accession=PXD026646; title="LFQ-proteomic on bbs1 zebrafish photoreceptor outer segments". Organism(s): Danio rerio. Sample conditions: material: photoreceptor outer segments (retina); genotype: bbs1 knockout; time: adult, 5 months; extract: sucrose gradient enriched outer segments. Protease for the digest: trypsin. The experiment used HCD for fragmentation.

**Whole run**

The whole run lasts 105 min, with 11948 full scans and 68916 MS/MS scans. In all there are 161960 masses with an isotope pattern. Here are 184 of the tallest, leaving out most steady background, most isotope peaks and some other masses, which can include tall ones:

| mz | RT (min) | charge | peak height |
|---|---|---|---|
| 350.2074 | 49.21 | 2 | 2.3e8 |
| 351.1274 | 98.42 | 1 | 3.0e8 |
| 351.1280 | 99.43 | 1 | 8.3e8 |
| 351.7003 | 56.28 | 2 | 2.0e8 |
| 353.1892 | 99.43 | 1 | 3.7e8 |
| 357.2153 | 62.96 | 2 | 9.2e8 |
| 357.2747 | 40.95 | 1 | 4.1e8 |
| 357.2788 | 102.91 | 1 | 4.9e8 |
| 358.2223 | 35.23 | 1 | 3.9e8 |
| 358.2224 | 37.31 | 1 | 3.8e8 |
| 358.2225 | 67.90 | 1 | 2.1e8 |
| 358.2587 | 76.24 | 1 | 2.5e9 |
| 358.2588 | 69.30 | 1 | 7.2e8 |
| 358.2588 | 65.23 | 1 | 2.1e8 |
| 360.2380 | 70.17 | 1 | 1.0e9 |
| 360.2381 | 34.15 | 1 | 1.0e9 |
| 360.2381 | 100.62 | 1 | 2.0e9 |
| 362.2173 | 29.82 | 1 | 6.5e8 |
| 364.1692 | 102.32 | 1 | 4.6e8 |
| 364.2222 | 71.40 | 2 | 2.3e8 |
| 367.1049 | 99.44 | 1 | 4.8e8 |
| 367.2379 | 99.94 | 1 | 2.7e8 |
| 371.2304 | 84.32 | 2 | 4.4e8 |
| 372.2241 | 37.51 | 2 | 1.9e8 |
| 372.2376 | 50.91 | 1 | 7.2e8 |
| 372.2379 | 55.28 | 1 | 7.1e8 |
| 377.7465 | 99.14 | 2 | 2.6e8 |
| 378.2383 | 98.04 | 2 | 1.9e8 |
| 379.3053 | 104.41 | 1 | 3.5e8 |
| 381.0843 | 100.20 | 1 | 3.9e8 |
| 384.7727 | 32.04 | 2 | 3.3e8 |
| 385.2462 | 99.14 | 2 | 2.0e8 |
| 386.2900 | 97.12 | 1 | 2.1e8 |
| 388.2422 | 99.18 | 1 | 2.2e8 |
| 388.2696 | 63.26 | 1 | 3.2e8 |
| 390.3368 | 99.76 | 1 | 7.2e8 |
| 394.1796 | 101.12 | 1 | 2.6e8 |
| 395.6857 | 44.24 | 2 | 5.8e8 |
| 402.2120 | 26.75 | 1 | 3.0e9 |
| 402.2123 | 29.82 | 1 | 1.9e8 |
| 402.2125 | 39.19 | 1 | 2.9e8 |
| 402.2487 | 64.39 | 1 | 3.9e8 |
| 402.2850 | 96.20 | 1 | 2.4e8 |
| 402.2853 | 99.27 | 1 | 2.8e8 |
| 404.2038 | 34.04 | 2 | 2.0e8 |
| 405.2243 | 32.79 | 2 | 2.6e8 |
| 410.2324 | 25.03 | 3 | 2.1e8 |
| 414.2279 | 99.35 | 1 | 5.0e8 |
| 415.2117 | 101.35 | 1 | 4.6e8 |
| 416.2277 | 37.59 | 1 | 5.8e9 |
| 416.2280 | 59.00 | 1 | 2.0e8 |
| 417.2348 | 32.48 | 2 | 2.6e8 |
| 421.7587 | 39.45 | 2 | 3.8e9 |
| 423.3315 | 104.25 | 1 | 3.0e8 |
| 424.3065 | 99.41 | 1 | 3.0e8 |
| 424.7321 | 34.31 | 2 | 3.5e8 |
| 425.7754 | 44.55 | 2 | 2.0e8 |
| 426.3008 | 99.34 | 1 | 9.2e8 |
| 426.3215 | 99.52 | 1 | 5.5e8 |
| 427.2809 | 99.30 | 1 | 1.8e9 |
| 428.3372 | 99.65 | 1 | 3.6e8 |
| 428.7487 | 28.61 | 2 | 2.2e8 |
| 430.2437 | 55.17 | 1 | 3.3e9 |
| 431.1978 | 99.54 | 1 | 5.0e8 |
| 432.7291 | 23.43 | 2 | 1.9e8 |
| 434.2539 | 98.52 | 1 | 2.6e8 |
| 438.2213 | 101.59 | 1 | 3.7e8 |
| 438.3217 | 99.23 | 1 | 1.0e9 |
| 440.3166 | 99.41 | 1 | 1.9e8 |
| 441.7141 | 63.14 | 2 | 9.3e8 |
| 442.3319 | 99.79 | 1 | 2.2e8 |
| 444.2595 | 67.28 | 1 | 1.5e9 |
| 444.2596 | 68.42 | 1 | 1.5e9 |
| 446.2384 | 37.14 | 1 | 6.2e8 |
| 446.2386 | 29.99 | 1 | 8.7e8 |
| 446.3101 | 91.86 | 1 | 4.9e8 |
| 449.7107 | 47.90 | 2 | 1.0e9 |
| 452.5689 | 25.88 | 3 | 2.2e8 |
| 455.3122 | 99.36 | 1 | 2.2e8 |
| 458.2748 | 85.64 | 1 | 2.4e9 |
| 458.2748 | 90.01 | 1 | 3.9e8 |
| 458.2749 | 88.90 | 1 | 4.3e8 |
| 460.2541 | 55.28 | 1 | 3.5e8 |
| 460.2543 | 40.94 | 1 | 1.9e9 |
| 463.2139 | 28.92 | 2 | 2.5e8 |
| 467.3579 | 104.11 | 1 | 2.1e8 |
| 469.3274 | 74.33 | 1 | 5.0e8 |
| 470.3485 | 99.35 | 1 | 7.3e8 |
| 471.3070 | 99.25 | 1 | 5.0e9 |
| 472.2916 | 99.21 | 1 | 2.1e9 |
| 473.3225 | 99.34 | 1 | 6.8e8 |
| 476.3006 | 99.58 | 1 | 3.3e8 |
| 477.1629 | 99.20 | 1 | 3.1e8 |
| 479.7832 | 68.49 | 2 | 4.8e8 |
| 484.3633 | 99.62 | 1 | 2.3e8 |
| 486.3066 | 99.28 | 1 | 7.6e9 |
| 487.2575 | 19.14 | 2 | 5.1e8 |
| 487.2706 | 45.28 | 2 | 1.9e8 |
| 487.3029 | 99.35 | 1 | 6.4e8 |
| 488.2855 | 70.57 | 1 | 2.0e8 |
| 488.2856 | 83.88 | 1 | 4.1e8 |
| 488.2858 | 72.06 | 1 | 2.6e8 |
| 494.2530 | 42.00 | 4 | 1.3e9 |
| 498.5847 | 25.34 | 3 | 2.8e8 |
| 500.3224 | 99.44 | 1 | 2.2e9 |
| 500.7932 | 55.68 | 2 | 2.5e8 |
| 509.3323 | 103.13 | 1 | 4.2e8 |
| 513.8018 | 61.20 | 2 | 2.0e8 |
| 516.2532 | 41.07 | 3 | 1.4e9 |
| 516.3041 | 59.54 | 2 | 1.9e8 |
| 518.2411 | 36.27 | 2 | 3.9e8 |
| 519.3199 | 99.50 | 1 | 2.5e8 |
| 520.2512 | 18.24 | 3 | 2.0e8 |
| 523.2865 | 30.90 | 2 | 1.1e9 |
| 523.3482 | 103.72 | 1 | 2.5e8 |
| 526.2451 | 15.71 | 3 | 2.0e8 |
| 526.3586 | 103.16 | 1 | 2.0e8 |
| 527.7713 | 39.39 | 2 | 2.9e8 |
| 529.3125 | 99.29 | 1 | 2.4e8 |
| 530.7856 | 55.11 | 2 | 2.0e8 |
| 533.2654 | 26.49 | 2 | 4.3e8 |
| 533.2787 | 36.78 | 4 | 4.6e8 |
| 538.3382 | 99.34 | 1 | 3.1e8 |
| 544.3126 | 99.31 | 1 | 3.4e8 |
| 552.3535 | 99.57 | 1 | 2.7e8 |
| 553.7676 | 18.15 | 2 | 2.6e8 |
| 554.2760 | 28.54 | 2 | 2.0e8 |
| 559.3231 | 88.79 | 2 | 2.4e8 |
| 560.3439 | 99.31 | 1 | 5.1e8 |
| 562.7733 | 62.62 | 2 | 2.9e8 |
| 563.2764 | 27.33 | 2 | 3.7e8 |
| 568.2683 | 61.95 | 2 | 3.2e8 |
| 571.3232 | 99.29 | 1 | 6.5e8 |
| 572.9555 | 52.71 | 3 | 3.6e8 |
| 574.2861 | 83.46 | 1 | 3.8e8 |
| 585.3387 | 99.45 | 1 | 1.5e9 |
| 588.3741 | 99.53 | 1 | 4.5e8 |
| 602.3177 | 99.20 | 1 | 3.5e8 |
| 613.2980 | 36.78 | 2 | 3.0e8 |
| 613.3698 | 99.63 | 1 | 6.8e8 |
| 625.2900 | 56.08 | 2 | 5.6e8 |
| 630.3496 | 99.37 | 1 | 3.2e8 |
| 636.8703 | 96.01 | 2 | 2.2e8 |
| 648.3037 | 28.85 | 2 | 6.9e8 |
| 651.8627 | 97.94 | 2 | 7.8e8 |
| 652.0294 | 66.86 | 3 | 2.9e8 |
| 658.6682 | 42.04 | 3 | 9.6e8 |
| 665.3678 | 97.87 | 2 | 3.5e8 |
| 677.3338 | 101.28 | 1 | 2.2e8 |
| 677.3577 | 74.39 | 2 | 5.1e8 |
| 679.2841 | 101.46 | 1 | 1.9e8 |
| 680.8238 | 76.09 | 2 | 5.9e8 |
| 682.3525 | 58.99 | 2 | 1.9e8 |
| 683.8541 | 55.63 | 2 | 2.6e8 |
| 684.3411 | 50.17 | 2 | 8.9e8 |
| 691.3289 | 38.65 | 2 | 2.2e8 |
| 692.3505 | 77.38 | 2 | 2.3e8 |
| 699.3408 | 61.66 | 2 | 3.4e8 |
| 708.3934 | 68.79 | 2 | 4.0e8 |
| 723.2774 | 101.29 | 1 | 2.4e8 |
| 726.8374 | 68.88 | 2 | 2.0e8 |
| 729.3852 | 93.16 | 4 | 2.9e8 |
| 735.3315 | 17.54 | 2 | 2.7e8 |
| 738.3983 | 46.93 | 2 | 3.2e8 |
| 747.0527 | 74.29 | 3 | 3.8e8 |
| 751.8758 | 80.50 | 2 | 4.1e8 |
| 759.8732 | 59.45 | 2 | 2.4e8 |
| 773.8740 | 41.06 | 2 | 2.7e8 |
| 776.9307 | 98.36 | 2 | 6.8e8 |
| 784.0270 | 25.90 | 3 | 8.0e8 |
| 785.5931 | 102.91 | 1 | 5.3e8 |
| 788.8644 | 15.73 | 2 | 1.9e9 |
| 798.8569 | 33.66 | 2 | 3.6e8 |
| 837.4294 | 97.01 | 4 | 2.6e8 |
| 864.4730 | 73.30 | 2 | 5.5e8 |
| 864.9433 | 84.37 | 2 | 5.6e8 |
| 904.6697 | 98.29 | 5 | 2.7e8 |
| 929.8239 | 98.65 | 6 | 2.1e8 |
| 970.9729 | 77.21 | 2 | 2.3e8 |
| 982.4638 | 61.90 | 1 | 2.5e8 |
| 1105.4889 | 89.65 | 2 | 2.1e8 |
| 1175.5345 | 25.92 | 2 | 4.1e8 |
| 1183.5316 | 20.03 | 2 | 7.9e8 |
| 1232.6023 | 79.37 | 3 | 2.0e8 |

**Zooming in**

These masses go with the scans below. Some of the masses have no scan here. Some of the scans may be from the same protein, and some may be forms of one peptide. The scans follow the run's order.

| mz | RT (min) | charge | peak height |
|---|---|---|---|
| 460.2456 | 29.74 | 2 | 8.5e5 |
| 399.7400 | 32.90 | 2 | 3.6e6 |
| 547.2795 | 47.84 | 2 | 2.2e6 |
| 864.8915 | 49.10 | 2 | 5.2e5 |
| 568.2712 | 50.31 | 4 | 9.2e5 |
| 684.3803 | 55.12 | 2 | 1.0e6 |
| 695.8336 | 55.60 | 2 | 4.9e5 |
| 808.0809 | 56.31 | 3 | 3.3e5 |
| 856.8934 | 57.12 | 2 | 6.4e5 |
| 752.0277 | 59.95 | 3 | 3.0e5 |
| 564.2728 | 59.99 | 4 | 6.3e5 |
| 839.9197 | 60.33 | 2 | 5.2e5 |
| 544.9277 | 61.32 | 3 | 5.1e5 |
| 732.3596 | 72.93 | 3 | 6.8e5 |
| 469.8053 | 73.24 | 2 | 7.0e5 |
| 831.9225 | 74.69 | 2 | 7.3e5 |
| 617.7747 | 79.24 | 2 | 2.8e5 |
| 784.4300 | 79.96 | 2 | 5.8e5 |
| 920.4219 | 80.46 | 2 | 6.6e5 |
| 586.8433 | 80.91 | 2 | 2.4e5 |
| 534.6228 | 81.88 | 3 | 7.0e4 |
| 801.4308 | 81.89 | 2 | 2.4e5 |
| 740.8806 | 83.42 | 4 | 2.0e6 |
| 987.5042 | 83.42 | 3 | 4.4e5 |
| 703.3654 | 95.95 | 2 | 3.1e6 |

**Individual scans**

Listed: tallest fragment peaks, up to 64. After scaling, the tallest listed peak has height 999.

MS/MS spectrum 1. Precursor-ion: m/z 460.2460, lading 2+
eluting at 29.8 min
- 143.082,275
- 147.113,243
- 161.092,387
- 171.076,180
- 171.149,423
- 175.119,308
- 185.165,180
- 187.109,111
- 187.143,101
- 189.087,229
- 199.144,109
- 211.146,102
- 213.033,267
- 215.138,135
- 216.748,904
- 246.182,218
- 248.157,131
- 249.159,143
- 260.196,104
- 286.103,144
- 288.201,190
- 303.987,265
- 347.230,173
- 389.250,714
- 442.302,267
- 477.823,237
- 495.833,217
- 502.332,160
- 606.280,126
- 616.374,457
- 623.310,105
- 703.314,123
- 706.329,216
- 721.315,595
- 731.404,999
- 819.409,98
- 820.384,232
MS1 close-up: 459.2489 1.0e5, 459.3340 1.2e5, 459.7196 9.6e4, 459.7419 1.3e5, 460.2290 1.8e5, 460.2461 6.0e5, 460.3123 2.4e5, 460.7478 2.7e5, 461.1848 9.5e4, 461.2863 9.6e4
Sequence: STDNITIR
P(correct): 99%
Protein: Limbic system-associated membrane protein isoform X1 (lsamp, A0AC58HBI8)
Fragment annotation:
m/z 161.092: a2
m/z 171.076: b2-18
m/z 175.119: y1
m/z 189.087: b2
m/z 286.103: b3-18
m/z 288.201: y2
m/z 389.250: y3
m/z 502.332: y4
m/z 616.374: y5
m/z 731.404: y6

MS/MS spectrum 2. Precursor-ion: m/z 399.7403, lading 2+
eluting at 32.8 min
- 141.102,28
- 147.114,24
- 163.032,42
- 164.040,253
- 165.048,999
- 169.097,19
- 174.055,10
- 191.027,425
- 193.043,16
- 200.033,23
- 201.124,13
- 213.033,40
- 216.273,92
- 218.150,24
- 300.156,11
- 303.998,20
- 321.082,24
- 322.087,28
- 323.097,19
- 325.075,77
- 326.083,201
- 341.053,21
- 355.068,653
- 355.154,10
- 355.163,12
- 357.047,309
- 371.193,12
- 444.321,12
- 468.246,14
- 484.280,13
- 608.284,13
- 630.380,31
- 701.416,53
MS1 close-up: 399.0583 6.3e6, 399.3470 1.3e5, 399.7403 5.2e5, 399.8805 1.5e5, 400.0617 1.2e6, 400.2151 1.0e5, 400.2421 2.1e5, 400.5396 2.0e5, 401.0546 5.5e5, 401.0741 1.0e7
Sequence: PAADLIAK
P(correct): 90%
Protein: Dihydropyrimidinase-related protein 4 isoform X1 (dpysl4, A0A8M9Q8F2)
Fragment annotation:
m/z 141.102: a2
m/z 147.114: y1
m/z 169.097: b2
m/z 201.124: y2-17
m/z 218.150: y2
m/z 355.163: b4
m/z 444.321: y4
m/z 468.246: b5
m/z 630.380: y6
m/z 701.416: y7

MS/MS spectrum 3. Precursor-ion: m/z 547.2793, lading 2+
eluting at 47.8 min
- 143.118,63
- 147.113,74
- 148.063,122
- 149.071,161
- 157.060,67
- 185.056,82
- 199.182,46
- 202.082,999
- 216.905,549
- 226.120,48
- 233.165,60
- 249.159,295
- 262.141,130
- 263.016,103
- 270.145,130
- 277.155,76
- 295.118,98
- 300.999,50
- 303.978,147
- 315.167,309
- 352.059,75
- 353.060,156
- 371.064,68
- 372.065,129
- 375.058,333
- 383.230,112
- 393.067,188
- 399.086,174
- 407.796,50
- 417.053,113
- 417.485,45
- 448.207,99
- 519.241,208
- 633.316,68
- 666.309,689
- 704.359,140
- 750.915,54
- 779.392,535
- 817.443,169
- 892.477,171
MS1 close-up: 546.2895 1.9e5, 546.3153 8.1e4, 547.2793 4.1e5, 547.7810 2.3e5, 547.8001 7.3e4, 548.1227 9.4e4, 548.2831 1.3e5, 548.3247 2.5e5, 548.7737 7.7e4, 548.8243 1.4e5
Sequence: SNIIFAGEDK
P(correct): 99%
Protein: Limbic system-associated membrane protein isoform X1 (lsamp, A0AC58HBI8)
Fragment annotation:
m/z 147.113: y1
m/z 185.056: b2-17
m/z 202.082: b2
m/z 262.141: y2
m/z 315.167: b3
m/z 448.207: y4
m/z 519.241: y5
m/z 666.309: y6
m/z 779.392: y7
m/z 892.477: y8

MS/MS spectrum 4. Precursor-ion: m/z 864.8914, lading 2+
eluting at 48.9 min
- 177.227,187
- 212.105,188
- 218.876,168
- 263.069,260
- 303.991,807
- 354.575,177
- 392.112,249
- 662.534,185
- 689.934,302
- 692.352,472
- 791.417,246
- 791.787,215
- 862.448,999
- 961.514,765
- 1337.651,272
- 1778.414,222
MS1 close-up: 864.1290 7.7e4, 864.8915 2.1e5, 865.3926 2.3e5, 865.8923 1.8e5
Sequence: M[Oxidation]DENDFVAVTSTNAAK
P(correct): 90%
Protein: Dihydropyrimidinase-related protein 4 isoform X1 (dpysl4, A0A8M9Q8F2)
Fragment annotation:
m/z 263.069: b2
m/z 392.112: b3
m/z 692.352: y7
m/z 791.417: y8
m/z 862.448: y9
m/z 961.514: y10
m/z 1337.651: y13

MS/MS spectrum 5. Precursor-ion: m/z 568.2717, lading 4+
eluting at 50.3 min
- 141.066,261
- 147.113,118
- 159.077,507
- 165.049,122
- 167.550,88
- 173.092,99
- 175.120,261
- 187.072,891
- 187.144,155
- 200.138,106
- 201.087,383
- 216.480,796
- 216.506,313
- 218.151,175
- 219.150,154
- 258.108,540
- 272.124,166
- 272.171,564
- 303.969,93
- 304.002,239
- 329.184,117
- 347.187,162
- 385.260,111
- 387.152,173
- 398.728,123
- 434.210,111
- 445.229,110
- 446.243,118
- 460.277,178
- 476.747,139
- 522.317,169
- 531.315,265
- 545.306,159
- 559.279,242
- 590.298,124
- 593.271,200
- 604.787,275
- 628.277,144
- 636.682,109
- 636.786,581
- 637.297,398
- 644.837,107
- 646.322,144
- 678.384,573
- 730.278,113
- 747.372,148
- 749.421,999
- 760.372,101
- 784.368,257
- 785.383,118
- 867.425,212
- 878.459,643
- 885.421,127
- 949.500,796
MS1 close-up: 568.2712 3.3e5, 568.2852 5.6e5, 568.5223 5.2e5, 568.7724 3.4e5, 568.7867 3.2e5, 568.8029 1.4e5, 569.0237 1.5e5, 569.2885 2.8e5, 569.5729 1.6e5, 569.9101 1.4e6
Sequence: NLHQSGFTLSGTQM[Oxidation]DDHIPR
P(correct): 90%
Protein: Dihydropyrimidinase-related protein 4 isoform X1 (dpysl4, A0A8M9Q8F2)
Fragment annotation:
m/z 175.120: y1
m/z 200.138: a2
m/z 272.171: y2
m/z 347.187: b3-18
m/z 385.260: y3
m/z 434.210: b8-18^2+
m/z 522.317: y4
m/z 593.271: y10^2+
m/z 604.787: y11-64^2+
m/z 628.277: y11-17^2+
m/z 636.786: y11^2+
m/z 637.297: b6
m/z 784.368: b7
m/z 867.425: b8-18
m/z 885.421: b8
Likely interfering peptide: GEAEAFALEAK, 2+, precursor 568.28. Ions: y1 147.113, b2 187.072, y2 218.151, b3 258.108, b4 387.152, y4 460.277, y5 531.315, y6 678.384, y7 749.421, y8 878.459, y9 949.500

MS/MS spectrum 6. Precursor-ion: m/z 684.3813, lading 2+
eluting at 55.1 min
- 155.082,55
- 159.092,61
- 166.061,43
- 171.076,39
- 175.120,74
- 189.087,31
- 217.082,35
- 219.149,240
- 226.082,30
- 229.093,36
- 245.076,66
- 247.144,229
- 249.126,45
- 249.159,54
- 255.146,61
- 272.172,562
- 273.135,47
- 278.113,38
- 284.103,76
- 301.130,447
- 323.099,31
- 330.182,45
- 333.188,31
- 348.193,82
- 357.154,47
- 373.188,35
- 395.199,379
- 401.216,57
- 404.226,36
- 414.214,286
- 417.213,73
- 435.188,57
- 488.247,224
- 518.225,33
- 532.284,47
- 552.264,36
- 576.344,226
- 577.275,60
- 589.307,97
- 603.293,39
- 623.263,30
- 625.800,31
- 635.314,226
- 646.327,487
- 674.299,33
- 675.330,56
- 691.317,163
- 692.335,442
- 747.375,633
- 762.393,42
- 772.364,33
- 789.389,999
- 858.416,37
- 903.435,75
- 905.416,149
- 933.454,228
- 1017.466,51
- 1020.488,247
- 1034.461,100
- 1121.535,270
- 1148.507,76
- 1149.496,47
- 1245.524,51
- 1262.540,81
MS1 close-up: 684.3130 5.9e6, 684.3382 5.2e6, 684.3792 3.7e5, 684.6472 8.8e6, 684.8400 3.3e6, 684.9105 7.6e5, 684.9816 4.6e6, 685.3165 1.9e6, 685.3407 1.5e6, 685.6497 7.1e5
Sequence: SEPGPVQIVTVNK
P(correct): 60%
Other possibilities: another sequence or form, probability 40%
Protein: Atlastin-3 isoform X1 (atl3, A0AC58H670), if the peptide is right
Fragment annotation:
m/z 189.087: a2
m/z 217.082: b2
m/z 576.344: y11^2+
Likely interfering peptide: YHIYNVDENNPGFSEPR, 3+, precursor 684.31. Ions: y1 175.120, y2 272.172, b2 301.130, y3 401.216, b3 414.214, y4 488.247, b4 577.275, y5 635.314, b5 691.317, y6 692.335, y7 789.389, y8 903.435, b7 905.416, b8 1034.461, b9 1148.507, b10 1262.540

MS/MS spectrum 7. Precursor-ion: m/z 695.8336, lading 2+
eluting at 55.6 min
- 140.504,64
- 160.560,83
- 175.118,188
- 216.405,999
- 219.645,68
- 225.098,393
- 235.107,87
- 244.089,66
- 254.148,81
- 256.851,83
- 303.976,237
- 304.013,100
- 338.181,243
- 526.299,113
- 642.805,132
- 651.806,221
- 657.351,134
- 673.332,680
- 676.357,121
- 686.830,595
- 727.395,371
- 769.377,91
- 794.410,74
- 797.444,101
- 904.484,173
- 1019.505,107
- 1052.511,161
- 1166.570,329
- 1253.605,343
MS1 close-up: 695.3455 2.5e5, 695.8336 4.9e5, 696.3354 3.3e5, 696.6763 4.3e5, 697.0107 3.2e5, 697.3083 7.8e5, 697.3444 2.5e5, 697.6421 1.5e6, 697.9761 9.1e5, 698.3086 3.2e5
Sequence: HSFDLDTEALSR
P(correct): 99%
Protein: Atlastin-3 isoform X1 (atl3, A0AC58H670)
Fragment annotation:
m/z 175.118: y1
m/z 225.098: b2
m/z 676.357: y6
m/z 686.830: p-18^2+
m/z 904.484: y8
m/z 1019.505: y9
m/z 1166.570: y10
m/z 1253.605: y11

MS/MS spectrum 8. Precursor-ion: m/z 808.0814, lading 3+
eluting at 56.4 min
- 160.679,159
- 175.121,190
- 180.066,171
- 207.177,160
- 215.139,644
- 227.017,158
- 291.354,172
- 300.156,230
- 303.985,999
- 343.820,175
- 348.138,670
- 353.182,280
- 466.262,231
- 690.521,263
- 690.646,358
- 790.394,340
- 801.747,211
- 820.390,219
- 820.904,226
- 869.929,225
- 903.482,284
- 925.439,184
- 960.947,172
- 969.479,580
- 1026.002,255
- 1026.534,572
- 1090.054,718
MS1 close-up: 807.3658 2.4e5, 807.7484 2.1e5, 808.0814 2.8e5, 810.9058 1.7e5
Sequence: ELGAIAQVHAENGDIIEEEQKK isolated at M+1
P(correct): 90%
Protein: Dihydropyrimidinase-related protein 4 isoform X1 (dpysl4, A0A8M9Q8F2)
Fragment annotation:
m/z 215.139: a2
m/z 300.156: b3
m/z 353.182: b4-18
m/z 466.262: b5-18
m/z 790.394: y6
m/z 801.747: p-18^3+
m/z 820.390: y14^2+
m/z 869.929: y15^2+
m/z 903.482: y7
m/z 925.439: y16-17^2+
m/z 969.479: y17^2+
m/z 1090.054: y20^2+

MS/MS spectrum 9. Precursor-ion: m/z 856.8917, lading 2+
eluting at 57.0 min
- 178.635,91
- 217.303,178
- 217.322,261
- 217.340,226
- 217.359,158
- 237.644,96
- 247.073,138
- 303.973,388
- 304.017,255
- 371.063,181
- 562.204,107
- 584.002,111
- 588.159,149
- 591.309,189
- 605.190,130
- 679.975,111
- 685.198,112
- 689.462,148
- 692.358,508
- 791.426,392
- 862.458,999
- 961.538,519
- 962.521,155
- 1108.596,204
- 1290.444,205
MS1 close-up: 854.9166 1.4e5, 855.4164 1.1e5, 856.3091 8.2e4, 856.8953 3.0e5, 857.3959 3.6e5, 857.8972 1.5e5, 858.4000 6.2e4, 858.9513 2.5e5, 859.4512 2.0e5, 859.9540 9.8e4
Compared with scan 4, the neutral mass is about 16.00 Da lighter. The peaks in common include that scan's y7, y8 and y9. Shifted by that mass: that scan's b2 to 247.073.
Sequence: MDENDFVAVTSTNAAK
P(correct): 90%
Protein: Dihydropyrimidinase-related protein 4 isoform X1 (dpysl4, A0A8M9Q8F2)
Fragment annotation:
m/z 247.073: b2
m/z 588.159: b5-17
m/z 591.309: y6
m/z 605.190: b5
m/z 692.358: y7
m/z 791.426: y8
m/z 862.458: y9
m/z 961.538: y10
m/z 1108.596: y11

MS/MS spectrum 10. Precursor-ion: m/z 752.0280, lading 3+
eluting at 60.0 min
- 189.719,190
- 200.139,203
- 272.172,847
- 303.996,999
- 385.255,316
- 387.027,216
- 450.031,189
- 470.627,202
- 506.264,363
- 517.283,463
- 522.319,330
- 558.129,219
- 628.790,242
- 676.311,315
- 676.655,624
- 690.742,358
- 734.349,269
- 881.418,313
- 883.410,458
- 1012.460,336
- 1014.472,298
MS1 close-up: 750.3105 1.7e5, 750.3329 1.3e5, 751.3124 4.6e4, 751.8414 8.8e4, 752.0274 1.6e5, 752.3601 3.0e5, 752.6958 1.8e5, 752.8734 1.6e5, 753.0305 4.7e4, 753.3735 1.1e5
Relative to scan 5, the neutral mass is about 16.00 Da lighter. Shared peaks include scan 5's y2, y3 and y4. Moved by the same mass, divided by the ion's charge: that scan's y11^2+ to 628.790.
Sequence: NLHQSGFTLSGTQMDDHIPR
P(correct): 90%
Protein: Dihydropyrimidinase-related protein 4 isoform X1 (dpysl4, A0A8M9Q8F2)
Fragment annotation:
m/z 200.139: a2
m/z 272.172: y2
m/z 385.255: y3
m/z 522.319: y4
m/z 628.790: y11^2+
m/z 734.349: y6-18
m/z 881.418: y16^2+
m/z 883.410: y7

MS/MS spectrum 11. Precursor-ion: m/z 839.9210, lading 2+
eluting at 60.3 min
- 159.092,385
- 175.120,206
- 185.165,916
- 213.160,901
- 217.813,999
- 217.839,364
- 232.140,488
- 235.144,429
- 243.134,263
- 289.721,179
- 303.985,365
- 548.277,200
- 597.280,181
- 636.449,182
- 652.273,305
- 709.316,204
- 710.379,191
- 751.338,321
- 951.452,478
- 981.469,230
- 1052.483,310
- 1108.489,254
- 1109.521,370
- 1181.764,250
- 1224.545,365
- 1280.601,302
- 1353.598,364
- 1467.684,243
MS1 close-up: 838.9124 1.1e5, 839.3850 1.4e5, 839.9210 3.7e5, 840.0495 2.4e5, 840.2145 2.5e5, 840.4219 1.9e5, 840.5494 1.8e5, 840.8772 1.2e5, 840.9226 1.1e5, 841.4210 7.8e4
Sequence: IVLEDGTLSVM[Oxidation]EGSGR
P(correct): 99%
Protein: Dihydropyrimidinase-related protein 4 isoform X1 (dpysl4, A0A8M9Q8F2)
Fragment annotation:
m/z 175.120: y1
m/z 185.165: a2
m/z 213.160: b2
m/z 232.140: y2
m/z 243.134: LE internal
m/z 652.273: y6
m/z 710.379: b7-18
m/z 751.338: y7
m/z 951.452: y9
m/z 1109.521: y11
m/z 1224.545: y12
m/z 1353.598: y13

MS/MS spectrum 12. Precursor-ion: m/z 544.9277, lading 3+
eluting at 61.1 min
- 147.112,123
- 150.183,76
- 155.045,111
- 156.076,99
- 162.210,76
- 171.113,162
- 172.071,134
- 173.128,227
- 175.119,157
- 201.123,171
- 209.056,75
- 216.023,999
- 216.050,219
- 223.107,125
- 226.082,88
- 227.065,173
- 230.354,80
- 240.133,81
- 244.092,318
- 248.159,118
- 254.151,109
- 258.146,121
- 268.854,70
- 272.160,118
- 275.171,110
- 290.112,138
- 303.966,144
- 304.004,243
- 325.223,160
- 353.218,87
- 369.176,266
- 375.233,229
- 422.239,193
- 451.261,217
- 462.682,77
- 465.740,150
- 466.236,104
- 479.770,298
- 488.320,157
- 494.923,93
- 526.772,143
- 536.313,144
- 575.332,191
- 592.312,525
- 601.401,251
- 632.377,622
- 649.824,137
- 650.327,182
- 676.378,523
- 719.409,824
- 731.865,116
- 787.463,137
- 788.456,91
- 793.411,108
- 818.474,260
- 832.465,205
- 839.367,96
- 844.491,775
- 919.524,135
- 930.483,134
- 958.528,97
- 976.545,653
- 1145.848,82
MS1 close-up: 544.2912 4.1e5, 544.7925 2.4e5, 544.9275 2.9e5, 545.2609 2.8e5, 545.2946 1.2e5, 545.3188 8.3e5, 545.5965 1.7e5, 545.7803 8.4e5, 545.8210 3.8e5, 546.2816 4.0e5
Sequence: GNYDGPVHDVISMTK
P(correct): 90%
Protein: Dihydropyrimidinase-related protein 4 isoform X1 (dpysl4, A0A8M9Q8F2)
Fragment annotation:
m/z 147.112: y1
m/z 155.045: b2-17
m/z 172.071: b2
m/z 248.159: y2
m/z 465.740: y8^2+
m/z 466.236: y4
m/z 592.312: y11^2+
m/z 649.824: y12^2+
m/z 650.327: y12^2+ 13C
m/z 793.411: y7
Likely interfering peptide: IGTVSPLFQK, 2+, precursor 545.32. Ions: b2 171.113, b3 272.160, y2 275.171, y3 422.239, y5 632.377, y6 719.409, y7 818.474, y8 919.524, y9 976.545

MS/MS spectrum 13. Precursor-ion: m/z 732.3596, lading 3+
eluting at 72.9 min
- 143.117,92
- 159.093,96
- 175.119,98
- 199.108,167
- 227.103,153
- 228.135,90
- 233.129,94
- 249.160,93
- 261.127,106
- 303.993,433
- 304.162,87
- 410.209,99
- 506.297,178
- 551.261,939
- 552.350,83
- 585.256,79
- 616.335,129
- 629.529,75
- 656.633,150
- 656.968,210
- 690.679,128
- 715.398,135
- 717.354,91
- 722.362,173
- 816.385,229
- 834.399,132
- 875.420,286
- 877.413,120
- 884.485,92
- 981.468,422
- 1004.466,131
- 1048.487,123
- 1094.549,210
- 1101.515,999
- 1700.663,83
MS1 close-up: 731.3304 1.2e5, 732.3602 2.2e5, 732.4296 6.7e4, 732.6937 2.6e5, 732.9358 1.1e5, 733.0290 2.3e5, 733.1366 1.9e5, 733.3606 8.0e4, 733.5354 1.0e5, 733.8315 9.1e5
Sequence: AVGKDDFTFIPEGTNGIEER
P(correct): 90%
Protein: Dihydropyrimidinase-related protein 4 isoform X1 (dpysl4, A0A8M9Q8F2)
Fragment annotation:
m/z 143.117: a2
m/z 175.119: y1
m/z 199.108: PE-28 internal
m/z 227.103: PE internal
m/z 228.135: b3
m/z 304.162: y2
m/z 551.261: y10^2+
m/z 717.354: y6
m/z 816.385: b8-18
m/z 834.399: b8
m/z 875.420: y8
m/z 981.468: b9
m/z 1004.466: y9
m/z 1094.549: b10
m/z 1101.515: y10

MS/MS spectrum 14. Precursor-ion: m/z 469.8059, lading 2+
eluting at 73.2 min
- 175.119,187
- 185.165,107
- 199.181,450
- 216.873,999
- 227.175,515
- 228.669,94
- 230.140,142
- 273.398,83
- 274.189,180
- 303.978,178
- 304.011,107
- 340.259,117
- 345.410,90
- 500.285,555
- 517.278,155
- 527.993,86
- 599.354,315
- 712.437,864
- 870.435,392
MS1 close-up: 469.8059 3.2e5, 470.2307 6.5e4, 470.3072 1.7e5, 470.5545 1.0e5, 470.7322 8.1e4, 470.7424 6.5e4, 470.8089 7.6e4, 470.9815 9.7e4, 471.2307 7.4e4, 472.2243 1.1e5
Sequence: ILLVPEVR
P(correct): 99%
Protein: Atlastin-3 isoform X1 (atl3, A0AC58H670)
Fragment annotation:
m/z 175.119: y1
m/z 199.181: a2
m/z 227.175: b2
m/z 274.189: y2
m/z 340.259: b3
m/z 500.285: y4
m/z 599.354: y5
m/z 712.437: y6

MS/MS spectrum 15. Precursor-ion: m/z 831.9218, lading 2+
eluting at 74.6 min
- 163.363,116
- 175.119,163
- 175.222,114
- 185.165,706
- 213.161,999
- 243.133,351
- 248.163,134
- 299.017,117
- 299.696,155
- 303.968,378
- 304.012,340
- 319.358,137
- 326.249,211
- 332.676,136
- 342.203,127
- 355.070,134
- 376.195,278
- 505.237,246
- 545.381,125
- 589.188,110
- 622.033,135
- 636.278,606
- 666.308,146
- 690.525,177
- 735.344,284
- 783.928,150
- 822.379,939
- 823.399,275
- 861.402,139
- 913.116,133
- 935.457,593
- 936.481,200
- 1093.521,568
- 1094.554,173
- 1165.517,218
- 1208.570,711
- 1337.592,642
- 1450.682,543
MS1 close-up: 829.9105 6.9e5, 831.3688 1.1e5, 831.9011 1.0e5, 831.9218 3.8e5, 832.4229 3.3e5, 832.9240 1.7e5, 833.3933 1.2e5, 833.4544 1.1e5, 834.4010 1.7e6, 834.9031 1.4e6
Against scan 11, the neutral mass is about 16.00 Da lighter. Shared peaks include that scan's b2 and y1. Moved by the same mass: scan 11's y6 to 636.278, y7 to 735.344, y9 to 935.457, y11 to 1093.521, y12 to 1208.570.
Sequence: IVLEDGTLSVMEGSGR
P(correct): 99%
Protein: Dihydropyrimidinase-related protein 4 isoform X1 (dpysl4, A0A8M9Q8F2)
Fragment annotation:
m/z 175.119: y1
m/z 185.165: a2
m/z 213.161: b2
m/z 243.133: LE internal
m/z 326.249: b3
m/z 342.203: VLE internal
m/z 376.195: y4
m/z 505.237: y5
m/z 636.278: y6
m/z 735.344: y7
m/z 822.379: y8
m/z 823.399: p-17^2+
m/z 935.457: y9
m/z 1093.521: y11
m/z 1208.570: y12
m/z 1337.592: y13
m/z 1450.682: y14

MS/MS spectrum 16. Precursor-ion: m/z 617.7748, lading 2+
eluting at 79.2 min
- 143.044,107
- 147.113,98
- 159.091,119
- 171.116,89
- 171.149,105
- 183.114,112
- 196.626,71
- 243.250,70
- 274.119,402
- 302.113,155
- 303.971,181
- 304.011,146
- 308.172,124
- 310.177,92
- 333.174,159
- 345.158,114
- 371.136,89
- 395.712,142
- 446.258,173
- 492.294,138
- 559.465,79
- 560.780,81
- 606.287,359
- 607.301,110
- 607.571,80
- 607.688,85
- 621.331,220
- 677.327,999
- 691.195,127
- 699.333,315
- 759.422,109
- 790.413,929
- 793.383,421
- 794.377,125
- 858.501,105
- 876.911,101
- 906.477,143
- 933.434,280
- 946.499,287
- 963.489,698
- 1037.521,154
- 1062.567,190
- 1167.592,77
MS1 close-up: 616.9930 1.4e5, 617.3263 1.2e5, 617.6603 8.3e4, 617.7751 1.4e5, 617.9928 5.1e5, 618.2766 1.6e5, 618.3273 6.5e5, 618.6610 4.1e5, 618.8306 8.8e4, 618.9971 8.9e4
Sequence: DWSFPYEYK
P(correct): 95%
Protein: Atlastin-3 isoform X1 (atl3, A0AC58H670)
Fragment annotation:
m/z 147.113: y1
m/z 159.091: immonium W
m/z 274.119: a2
m/z 302.113: b2
m/z 310.177: y2
m/z 371.136: b3-18
m/z 699.333: y5
m/z 933.434: y7
Likely interfering peptide: VAHALENGLGVIAC[Carbamidomethyl]IGEK, 3+, precursor 617.66. Ions: b3 308.172, y3 333.174, y4 446.258, b5 492.294, y5 606.287, b6 621.331, y6 677.327, y7 790.413, y9 946.499

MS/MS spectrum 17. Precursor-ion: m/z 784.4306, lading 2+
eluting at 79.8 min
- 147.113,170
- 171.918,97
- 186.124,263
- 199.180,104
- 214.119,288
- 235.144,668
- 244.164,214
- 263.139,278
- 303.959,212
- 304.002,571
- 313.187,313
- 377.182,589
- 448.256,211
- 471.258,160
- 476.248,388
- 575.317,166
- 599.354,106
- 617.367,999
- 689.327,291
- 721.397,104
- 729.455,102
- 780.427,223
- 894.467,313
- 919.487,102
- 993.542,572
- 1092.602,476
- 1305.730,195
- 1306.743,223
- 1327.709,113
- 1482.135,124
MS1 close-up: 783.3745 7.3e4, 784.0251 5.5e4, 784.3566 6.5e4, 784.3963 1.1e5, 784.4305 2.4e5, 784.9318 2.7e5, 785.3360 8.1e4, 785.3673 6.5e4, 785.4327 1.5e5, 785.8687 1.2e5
Sequence: YVNVVVNYPPYIK
P(correct): 99%
Protein: Limbic system-associated membrane protein isoform X1 (lsamp, A0AC58HBI8)
Fragment annotation:
m/z 147.113: y1
m/z 186.124: VN-28 internal
m/z 214.119: VN internal
m/z 235.144: a2
m/z 263.139: b2
m/z 313.187: VNV internal
m/z 377.182: b3
m/z 448.256: a4
m/z 471.258: PPYI internal
m/z 476.248: b4
m/z 575.317: b5
m/z 617.367: y5
m/z 780.427: y6
m/z 894.467: y7
m/z 993.542: y8
m/z 1092.602: y9
m/z 1305.730: y11
m/z 1306.743: y11 13C

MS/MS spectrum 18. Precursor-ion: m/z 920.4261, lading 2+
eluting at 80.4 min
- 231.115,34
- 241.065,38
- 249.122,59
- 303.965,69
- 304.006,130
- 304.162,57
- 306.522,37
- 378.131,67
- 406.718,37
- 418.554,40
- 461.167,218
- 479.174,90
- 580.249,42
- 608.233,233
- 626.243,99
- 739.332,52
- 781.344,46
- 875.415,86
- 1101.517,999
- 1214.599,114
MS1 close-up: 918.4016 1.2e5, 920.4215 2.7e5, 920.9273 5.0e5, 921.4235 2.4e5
Compared with scan 13, the neutral mass is about 355.22 Da lighter. Shared peaks include scan 13's y2, y8 and y10. Moved by the same mass: scan 13's b8 to 479.174 (b4 here), b9 to 626.243 (b5 here), b10 to 739.332 (b6 here).
Sequence: DDFTFIPEGTNGIEER
P(correct): 90%
Protein: Dihydropyrimidinase-related protein 4 isoform X1 (dpysl4, A0A8M9Q8F2)
Fragment annotation:
m/z 249.122: FT internal
m/z 304.162: y2
m/z 378.131: b3
m/z 461.167: b4-18
m/z 479.174: b4
m/z 608.233: b5-18
m/z 626.243: b5
m/z 739.332: b6
m/z 875.415: y8
m/z 1101.517: y10
m/z 1214.599: y11

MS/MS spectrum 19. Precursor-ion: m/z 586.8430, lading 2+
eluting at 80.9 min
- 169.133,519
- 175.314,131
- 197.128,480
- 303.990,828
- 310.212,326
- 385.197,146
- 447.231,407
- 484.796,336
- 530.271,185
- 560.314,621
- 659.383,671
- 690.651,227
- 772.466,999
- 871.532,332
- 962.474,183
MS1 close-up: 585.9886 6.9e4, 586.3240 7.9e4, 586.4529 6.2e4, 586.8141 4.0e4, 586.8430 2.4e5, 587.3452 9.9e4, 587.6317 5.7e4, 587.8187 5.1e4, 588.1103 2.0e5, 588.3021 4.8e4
Sequence: GFPVLVISQGR
P(correct): 99%
Protein: Dihydropyrimidinase-related protein 4 isoform X1 (dpysl4, A0A8M9Q8F2)
Fragment annotation:
m/z 169.133: PV-28 internal
m/z 197.128: PV internal
m/z 310.212: PVL internal
m/z 447.231: y4
m/z 484.796: y9^2+
m/z 560.314: y5
m/z 659.383: y6
m/z 772.466: y7
m/z 871.532: y8

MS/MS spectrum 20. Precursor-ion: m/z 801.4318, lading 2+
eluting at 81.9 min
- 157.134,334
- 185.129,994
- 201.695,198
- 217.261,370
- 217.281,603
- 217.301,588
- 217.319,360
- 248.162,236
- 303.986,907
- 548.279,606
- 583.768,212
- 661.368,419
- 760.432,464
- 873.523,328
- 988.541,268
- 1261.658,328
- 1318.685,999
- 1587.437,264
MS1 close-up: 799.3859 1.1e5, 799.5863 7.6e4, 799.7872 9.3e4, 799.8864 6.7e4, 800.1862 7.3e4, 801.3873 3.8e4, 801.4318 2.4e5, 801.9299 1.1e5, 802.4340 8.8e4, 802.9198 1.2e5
Sequence: IAVGSDADIVIWNTK
P(correct): 99%
Protein: Dihydropyrimidinase-related protein 4 isoform X1 (dpysl4, A0A8M9Q8F2)
Fragment annotation:
m/z 157.134: a2
m/z 185.129: b2
m/z 248.162: y2
m/z 548.279: y4
m/z 661.368: y5
m/z 760.432: y6
m/z 873.523: y7
m/z 988.541: y8
m/z 1261.658: y11
m/z 1318.685: y12

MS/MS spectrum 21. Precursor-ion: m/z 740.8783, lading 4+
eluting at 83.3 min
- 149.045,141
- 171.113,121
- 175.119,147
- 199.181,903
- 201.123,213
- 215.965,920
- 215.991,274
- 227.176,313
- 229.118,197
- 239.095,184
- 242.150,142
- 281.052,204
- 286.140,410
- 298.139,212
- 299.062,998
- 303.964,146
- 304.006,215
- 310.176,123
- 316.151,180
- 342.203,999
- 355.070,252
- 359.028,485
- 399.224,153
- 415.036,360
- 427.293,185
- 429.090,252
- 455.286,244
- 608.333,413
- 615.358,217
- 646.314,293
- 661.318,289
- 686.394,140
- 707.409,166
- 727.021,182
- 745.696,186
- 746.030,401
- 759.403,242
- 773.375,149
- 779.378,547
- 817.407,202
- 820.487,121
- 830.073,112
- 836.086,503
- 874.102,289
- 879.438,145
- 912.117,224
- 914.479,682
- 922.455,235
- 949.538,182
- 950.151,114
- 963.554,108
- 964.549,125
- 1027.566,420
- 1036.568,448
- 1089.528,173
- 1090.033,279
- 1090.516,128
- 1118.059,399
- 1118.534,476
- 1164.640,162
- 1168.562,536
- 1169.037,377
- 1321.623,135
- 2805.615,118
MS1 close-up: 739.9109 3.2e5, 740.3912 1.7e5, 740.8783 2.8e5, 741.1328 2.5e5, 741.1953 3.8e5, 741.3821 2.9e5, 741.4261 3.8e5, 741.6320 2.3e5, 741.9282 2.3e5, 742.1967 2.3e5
Sequence: LLDLGITGPEGHVLSHPEEVETEAVYR
P(correct): 90%
Protein: Dihydropyrimidinase-related protein 4 isoform X1 (dpysl4, A0A8M9Q8F2)
Fragment annotation:
m/z 175.119: y1
m/z 199.181: a2
m/z 227.176: b2
m/z 286.140: DLG internal
m/z 342.203: b3
m/z 399.224: LDLG internal
m/z 427.293: a4
m/z 455.286: b4
m/z 661.318: y11^2+
m/z 745.696: y20^3+
m/z 746.030: y20^3+ 13C
m/z 779.378: y21^3+
m/z 836.086: y23^3+
m/z 879.438: y15^2+
m/z 912.117: y25^3+
m/z 1089.528: y19^2+
m/z 1090.033: y19^2+ 13C
m/z 1168.562: y21^2+
m/z 1321.623: y11

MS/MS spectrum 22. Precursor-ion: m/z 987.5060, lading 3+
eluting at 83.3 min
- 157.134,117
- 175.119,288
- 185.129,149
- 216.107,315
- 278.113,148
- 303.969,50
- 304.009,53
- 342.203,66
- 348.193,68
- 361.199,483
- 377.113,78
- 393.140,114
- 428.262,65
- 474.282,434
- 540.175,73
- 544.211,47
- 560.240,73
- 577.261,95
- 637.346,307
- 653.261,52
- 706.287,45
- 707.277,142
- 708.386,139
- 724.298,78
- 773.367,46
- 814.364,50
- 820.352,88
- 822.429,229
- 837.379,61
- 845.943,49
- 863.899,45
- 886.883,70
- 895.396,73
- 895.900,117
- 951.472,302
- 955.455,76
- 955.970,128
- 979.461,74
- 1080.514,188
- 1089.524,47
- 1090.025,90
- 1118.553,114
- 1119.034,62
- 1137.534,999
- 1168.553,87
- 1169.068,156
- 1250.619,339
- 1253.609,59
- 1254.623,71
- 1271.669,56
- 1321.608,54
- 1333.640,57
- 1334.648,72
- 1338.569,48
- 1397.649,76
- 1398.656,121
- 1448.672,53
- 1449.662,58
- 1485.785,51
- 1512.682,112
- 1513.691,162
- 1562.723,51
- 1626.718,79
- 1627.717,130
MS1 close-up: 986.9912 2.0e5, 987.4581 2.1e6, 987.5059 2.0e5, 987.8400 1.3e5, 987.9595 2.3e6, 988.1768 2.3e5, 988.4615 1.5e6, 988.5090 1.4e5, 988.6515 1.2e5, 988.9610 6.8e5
Same neutral mass as scan 21, at another charge and at about the same time. The peaks in common include that scan's b3, y1, y11, y19^2+ and y21^2+.
Sequence: LLDLGITGPEGHVLSHPEEVETEAVYR
P(correct): 90%
Protein: Dihydropyrimidinase-related protein 4 isoform X1 (dpysl4, A0A8M9Q8F2)
Fragment annotation:
m/z 175.119: y1
m/z 342.203: b3
m/z 708.386: b14^2+
m/z 773.367: y13^2+
m/z 1080.514: y19-18^2+
m/z 1089.524: y19^2+
m/z 1090.025: y19^2+ 13C
m/z 1168.553: y21^2+
m/z 1253.609: y23^2+
m/z 1321.608: y11
Likely interfering peptide: ALYNDM[Oxidation]LGEENAYLWR, 2+, precursor 987.46. Ions: b2 185.129, b3 348.193, y2 361.199, y3 474.282, b5 577.261, y4 637.346, b6 724.298, b7 837.379, y7 951.472, y9 1137.534, y10 1250.619, y11 1397.649, y12 1512.682, y13 1626.718

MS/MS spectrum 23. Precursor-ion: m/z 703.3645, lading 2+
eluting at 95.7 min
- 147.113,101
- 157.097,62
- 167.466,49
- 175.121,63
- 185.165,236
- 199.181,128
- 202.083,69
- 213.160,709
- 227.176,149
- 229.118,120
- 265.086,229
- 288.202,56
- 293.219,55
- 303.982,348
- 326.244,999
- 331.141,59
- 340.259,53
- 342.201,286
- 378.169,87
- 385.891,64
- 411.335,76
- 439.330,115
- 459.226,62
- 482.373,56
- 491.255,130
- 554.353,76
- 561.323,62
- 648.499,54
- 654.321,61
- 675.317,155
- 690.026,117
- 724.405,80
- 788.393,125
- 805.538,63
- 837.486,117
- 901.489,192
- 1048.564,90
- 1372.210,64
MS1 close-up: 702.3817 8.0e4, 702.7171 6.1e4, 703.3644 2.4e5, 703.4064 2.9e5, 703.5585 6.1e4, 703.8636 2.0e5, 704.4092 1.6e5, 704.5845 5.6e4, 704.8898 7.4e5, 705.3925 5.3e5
Sequence: GVNSFLIFM[Oxidation]AYK
P(correct): 90%
Protein: Dihydropyrimidinase-related protein 4 isoform X1 (dpysl4, A0A8M9Q8F2)
Fragment annotation:
m/z 147.113: y1
m/z 157.097: b2
m/z 675.317: y5
m/z 724.405: y6-64
m/z 788.393: y6
m/z 837.486: y7-64
m/z 901.489: y7
m/z 1048.564: y8

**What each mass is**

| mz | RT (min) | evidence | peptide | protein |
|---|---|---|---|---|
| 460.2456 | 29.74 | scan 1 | STDNITIR | lsamp |
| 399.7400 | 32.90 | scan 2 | PAADLIAK | dpysl4 |
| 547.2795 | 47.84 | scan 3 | SNIIFAGEDK | lsamp |
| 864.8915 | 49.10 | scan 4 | M[Oxidation]DENDFVAVTSTNAAK | dpysl4 |
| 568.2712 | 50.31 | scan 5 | NLHQSGFTLSGTQM[Oxidation]DDHIPR | dpysl4 |
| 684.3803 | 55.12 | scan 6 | SEPGPVQIVTVNK (uncertain) | atl3, if the peptide is right |
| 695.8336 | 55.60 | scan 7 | HSFDLDTEALSR | atl3 |
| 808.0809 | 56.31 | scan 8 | ELGAIAQVHAENGDIIEEEQKK isolated at M+1 | dpysl4 |
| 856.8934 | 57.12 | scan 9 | MDENDFVAVTSTNAAK | dpysl4 |
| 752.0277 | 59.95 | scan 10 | NLHQSGFTLSGTQMDDHIPR | dpysl4 |
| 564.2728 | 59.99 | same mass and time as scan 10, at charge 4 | NLHQSGFTLSGTQMDDHIPR | dpysl4 |
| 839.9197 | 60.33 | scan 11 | IVLEDGTLSVM[Oxidation]EGSGR | dpysl4 |
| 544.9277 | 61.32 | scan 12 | GNYDGPVHDVISMTK | dpysl4 |
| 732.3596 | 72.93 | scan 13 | AVGKDDFTFIPEGTNGIEER | dpysl4 |
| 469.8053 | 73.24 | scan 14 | ILLVPEVR | atl3 |
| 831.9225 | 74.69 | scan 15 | IVLEDGTLSVMEGSGR | dpysl4 |
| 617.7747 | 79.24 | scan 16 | DWSFPYEYK | atl3 |
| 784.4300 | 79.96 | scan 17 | YVNVVVNYPPYIK | lsamp |
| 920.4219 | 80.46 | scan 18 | DDFTFIPEGTNGIEER | dpysl4 |
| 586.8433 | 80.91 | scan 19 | GFPVLVISQGR | dpysl4 |
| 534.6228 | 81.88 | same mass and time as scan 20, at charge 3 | IAVGSDADIVIWNTK | dpysl4 |
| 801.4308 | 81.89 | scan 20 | IAVGSDADIVIWNTK | dpysl4 |
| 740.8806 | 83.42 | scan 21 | LLDLGITGPEGHVLSHPEEVETEAVYR | dpysl4 |
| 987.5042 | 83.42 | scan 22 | LLDLGITGPEGHVLSHPEEVETEAVYR | dpysl4 |
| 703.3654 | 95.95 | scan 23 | GVNSFLIFM[Oxidation]AYK | dpysl4 |

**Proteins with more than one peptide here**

- Scans 1, 3 and 17: 3 peptides of Limbic system-associated membrane protein isoform X1 (lsamp, A0AC58HBI8). These scans cover residues 63-70, 94-103 and 235-247 of its 363 residues.
- Scans 2, 4, 5, 8, 9, 10, 11, 12, 13, 15, 18, 19, 20, 21, 22 and 23: 12 peptides of Dihydropyrimidinase-related protein 4 isoform X1 (dpysl4, A0A8M9Q8F2). These scans cover residues 261-272, 291-339, 360-367, 443-462, 476-491, 502-516, 542-568, 598-612 and 636-655 of its 675 residues.
- Scans 7, 14 and 16: 3 peptides of Atlastin-3 isoform X1 (atl3, A0AC58H670). These scans cover residues 18-37 and 192-200 of its 513 residues. Scan 6 may belong here too.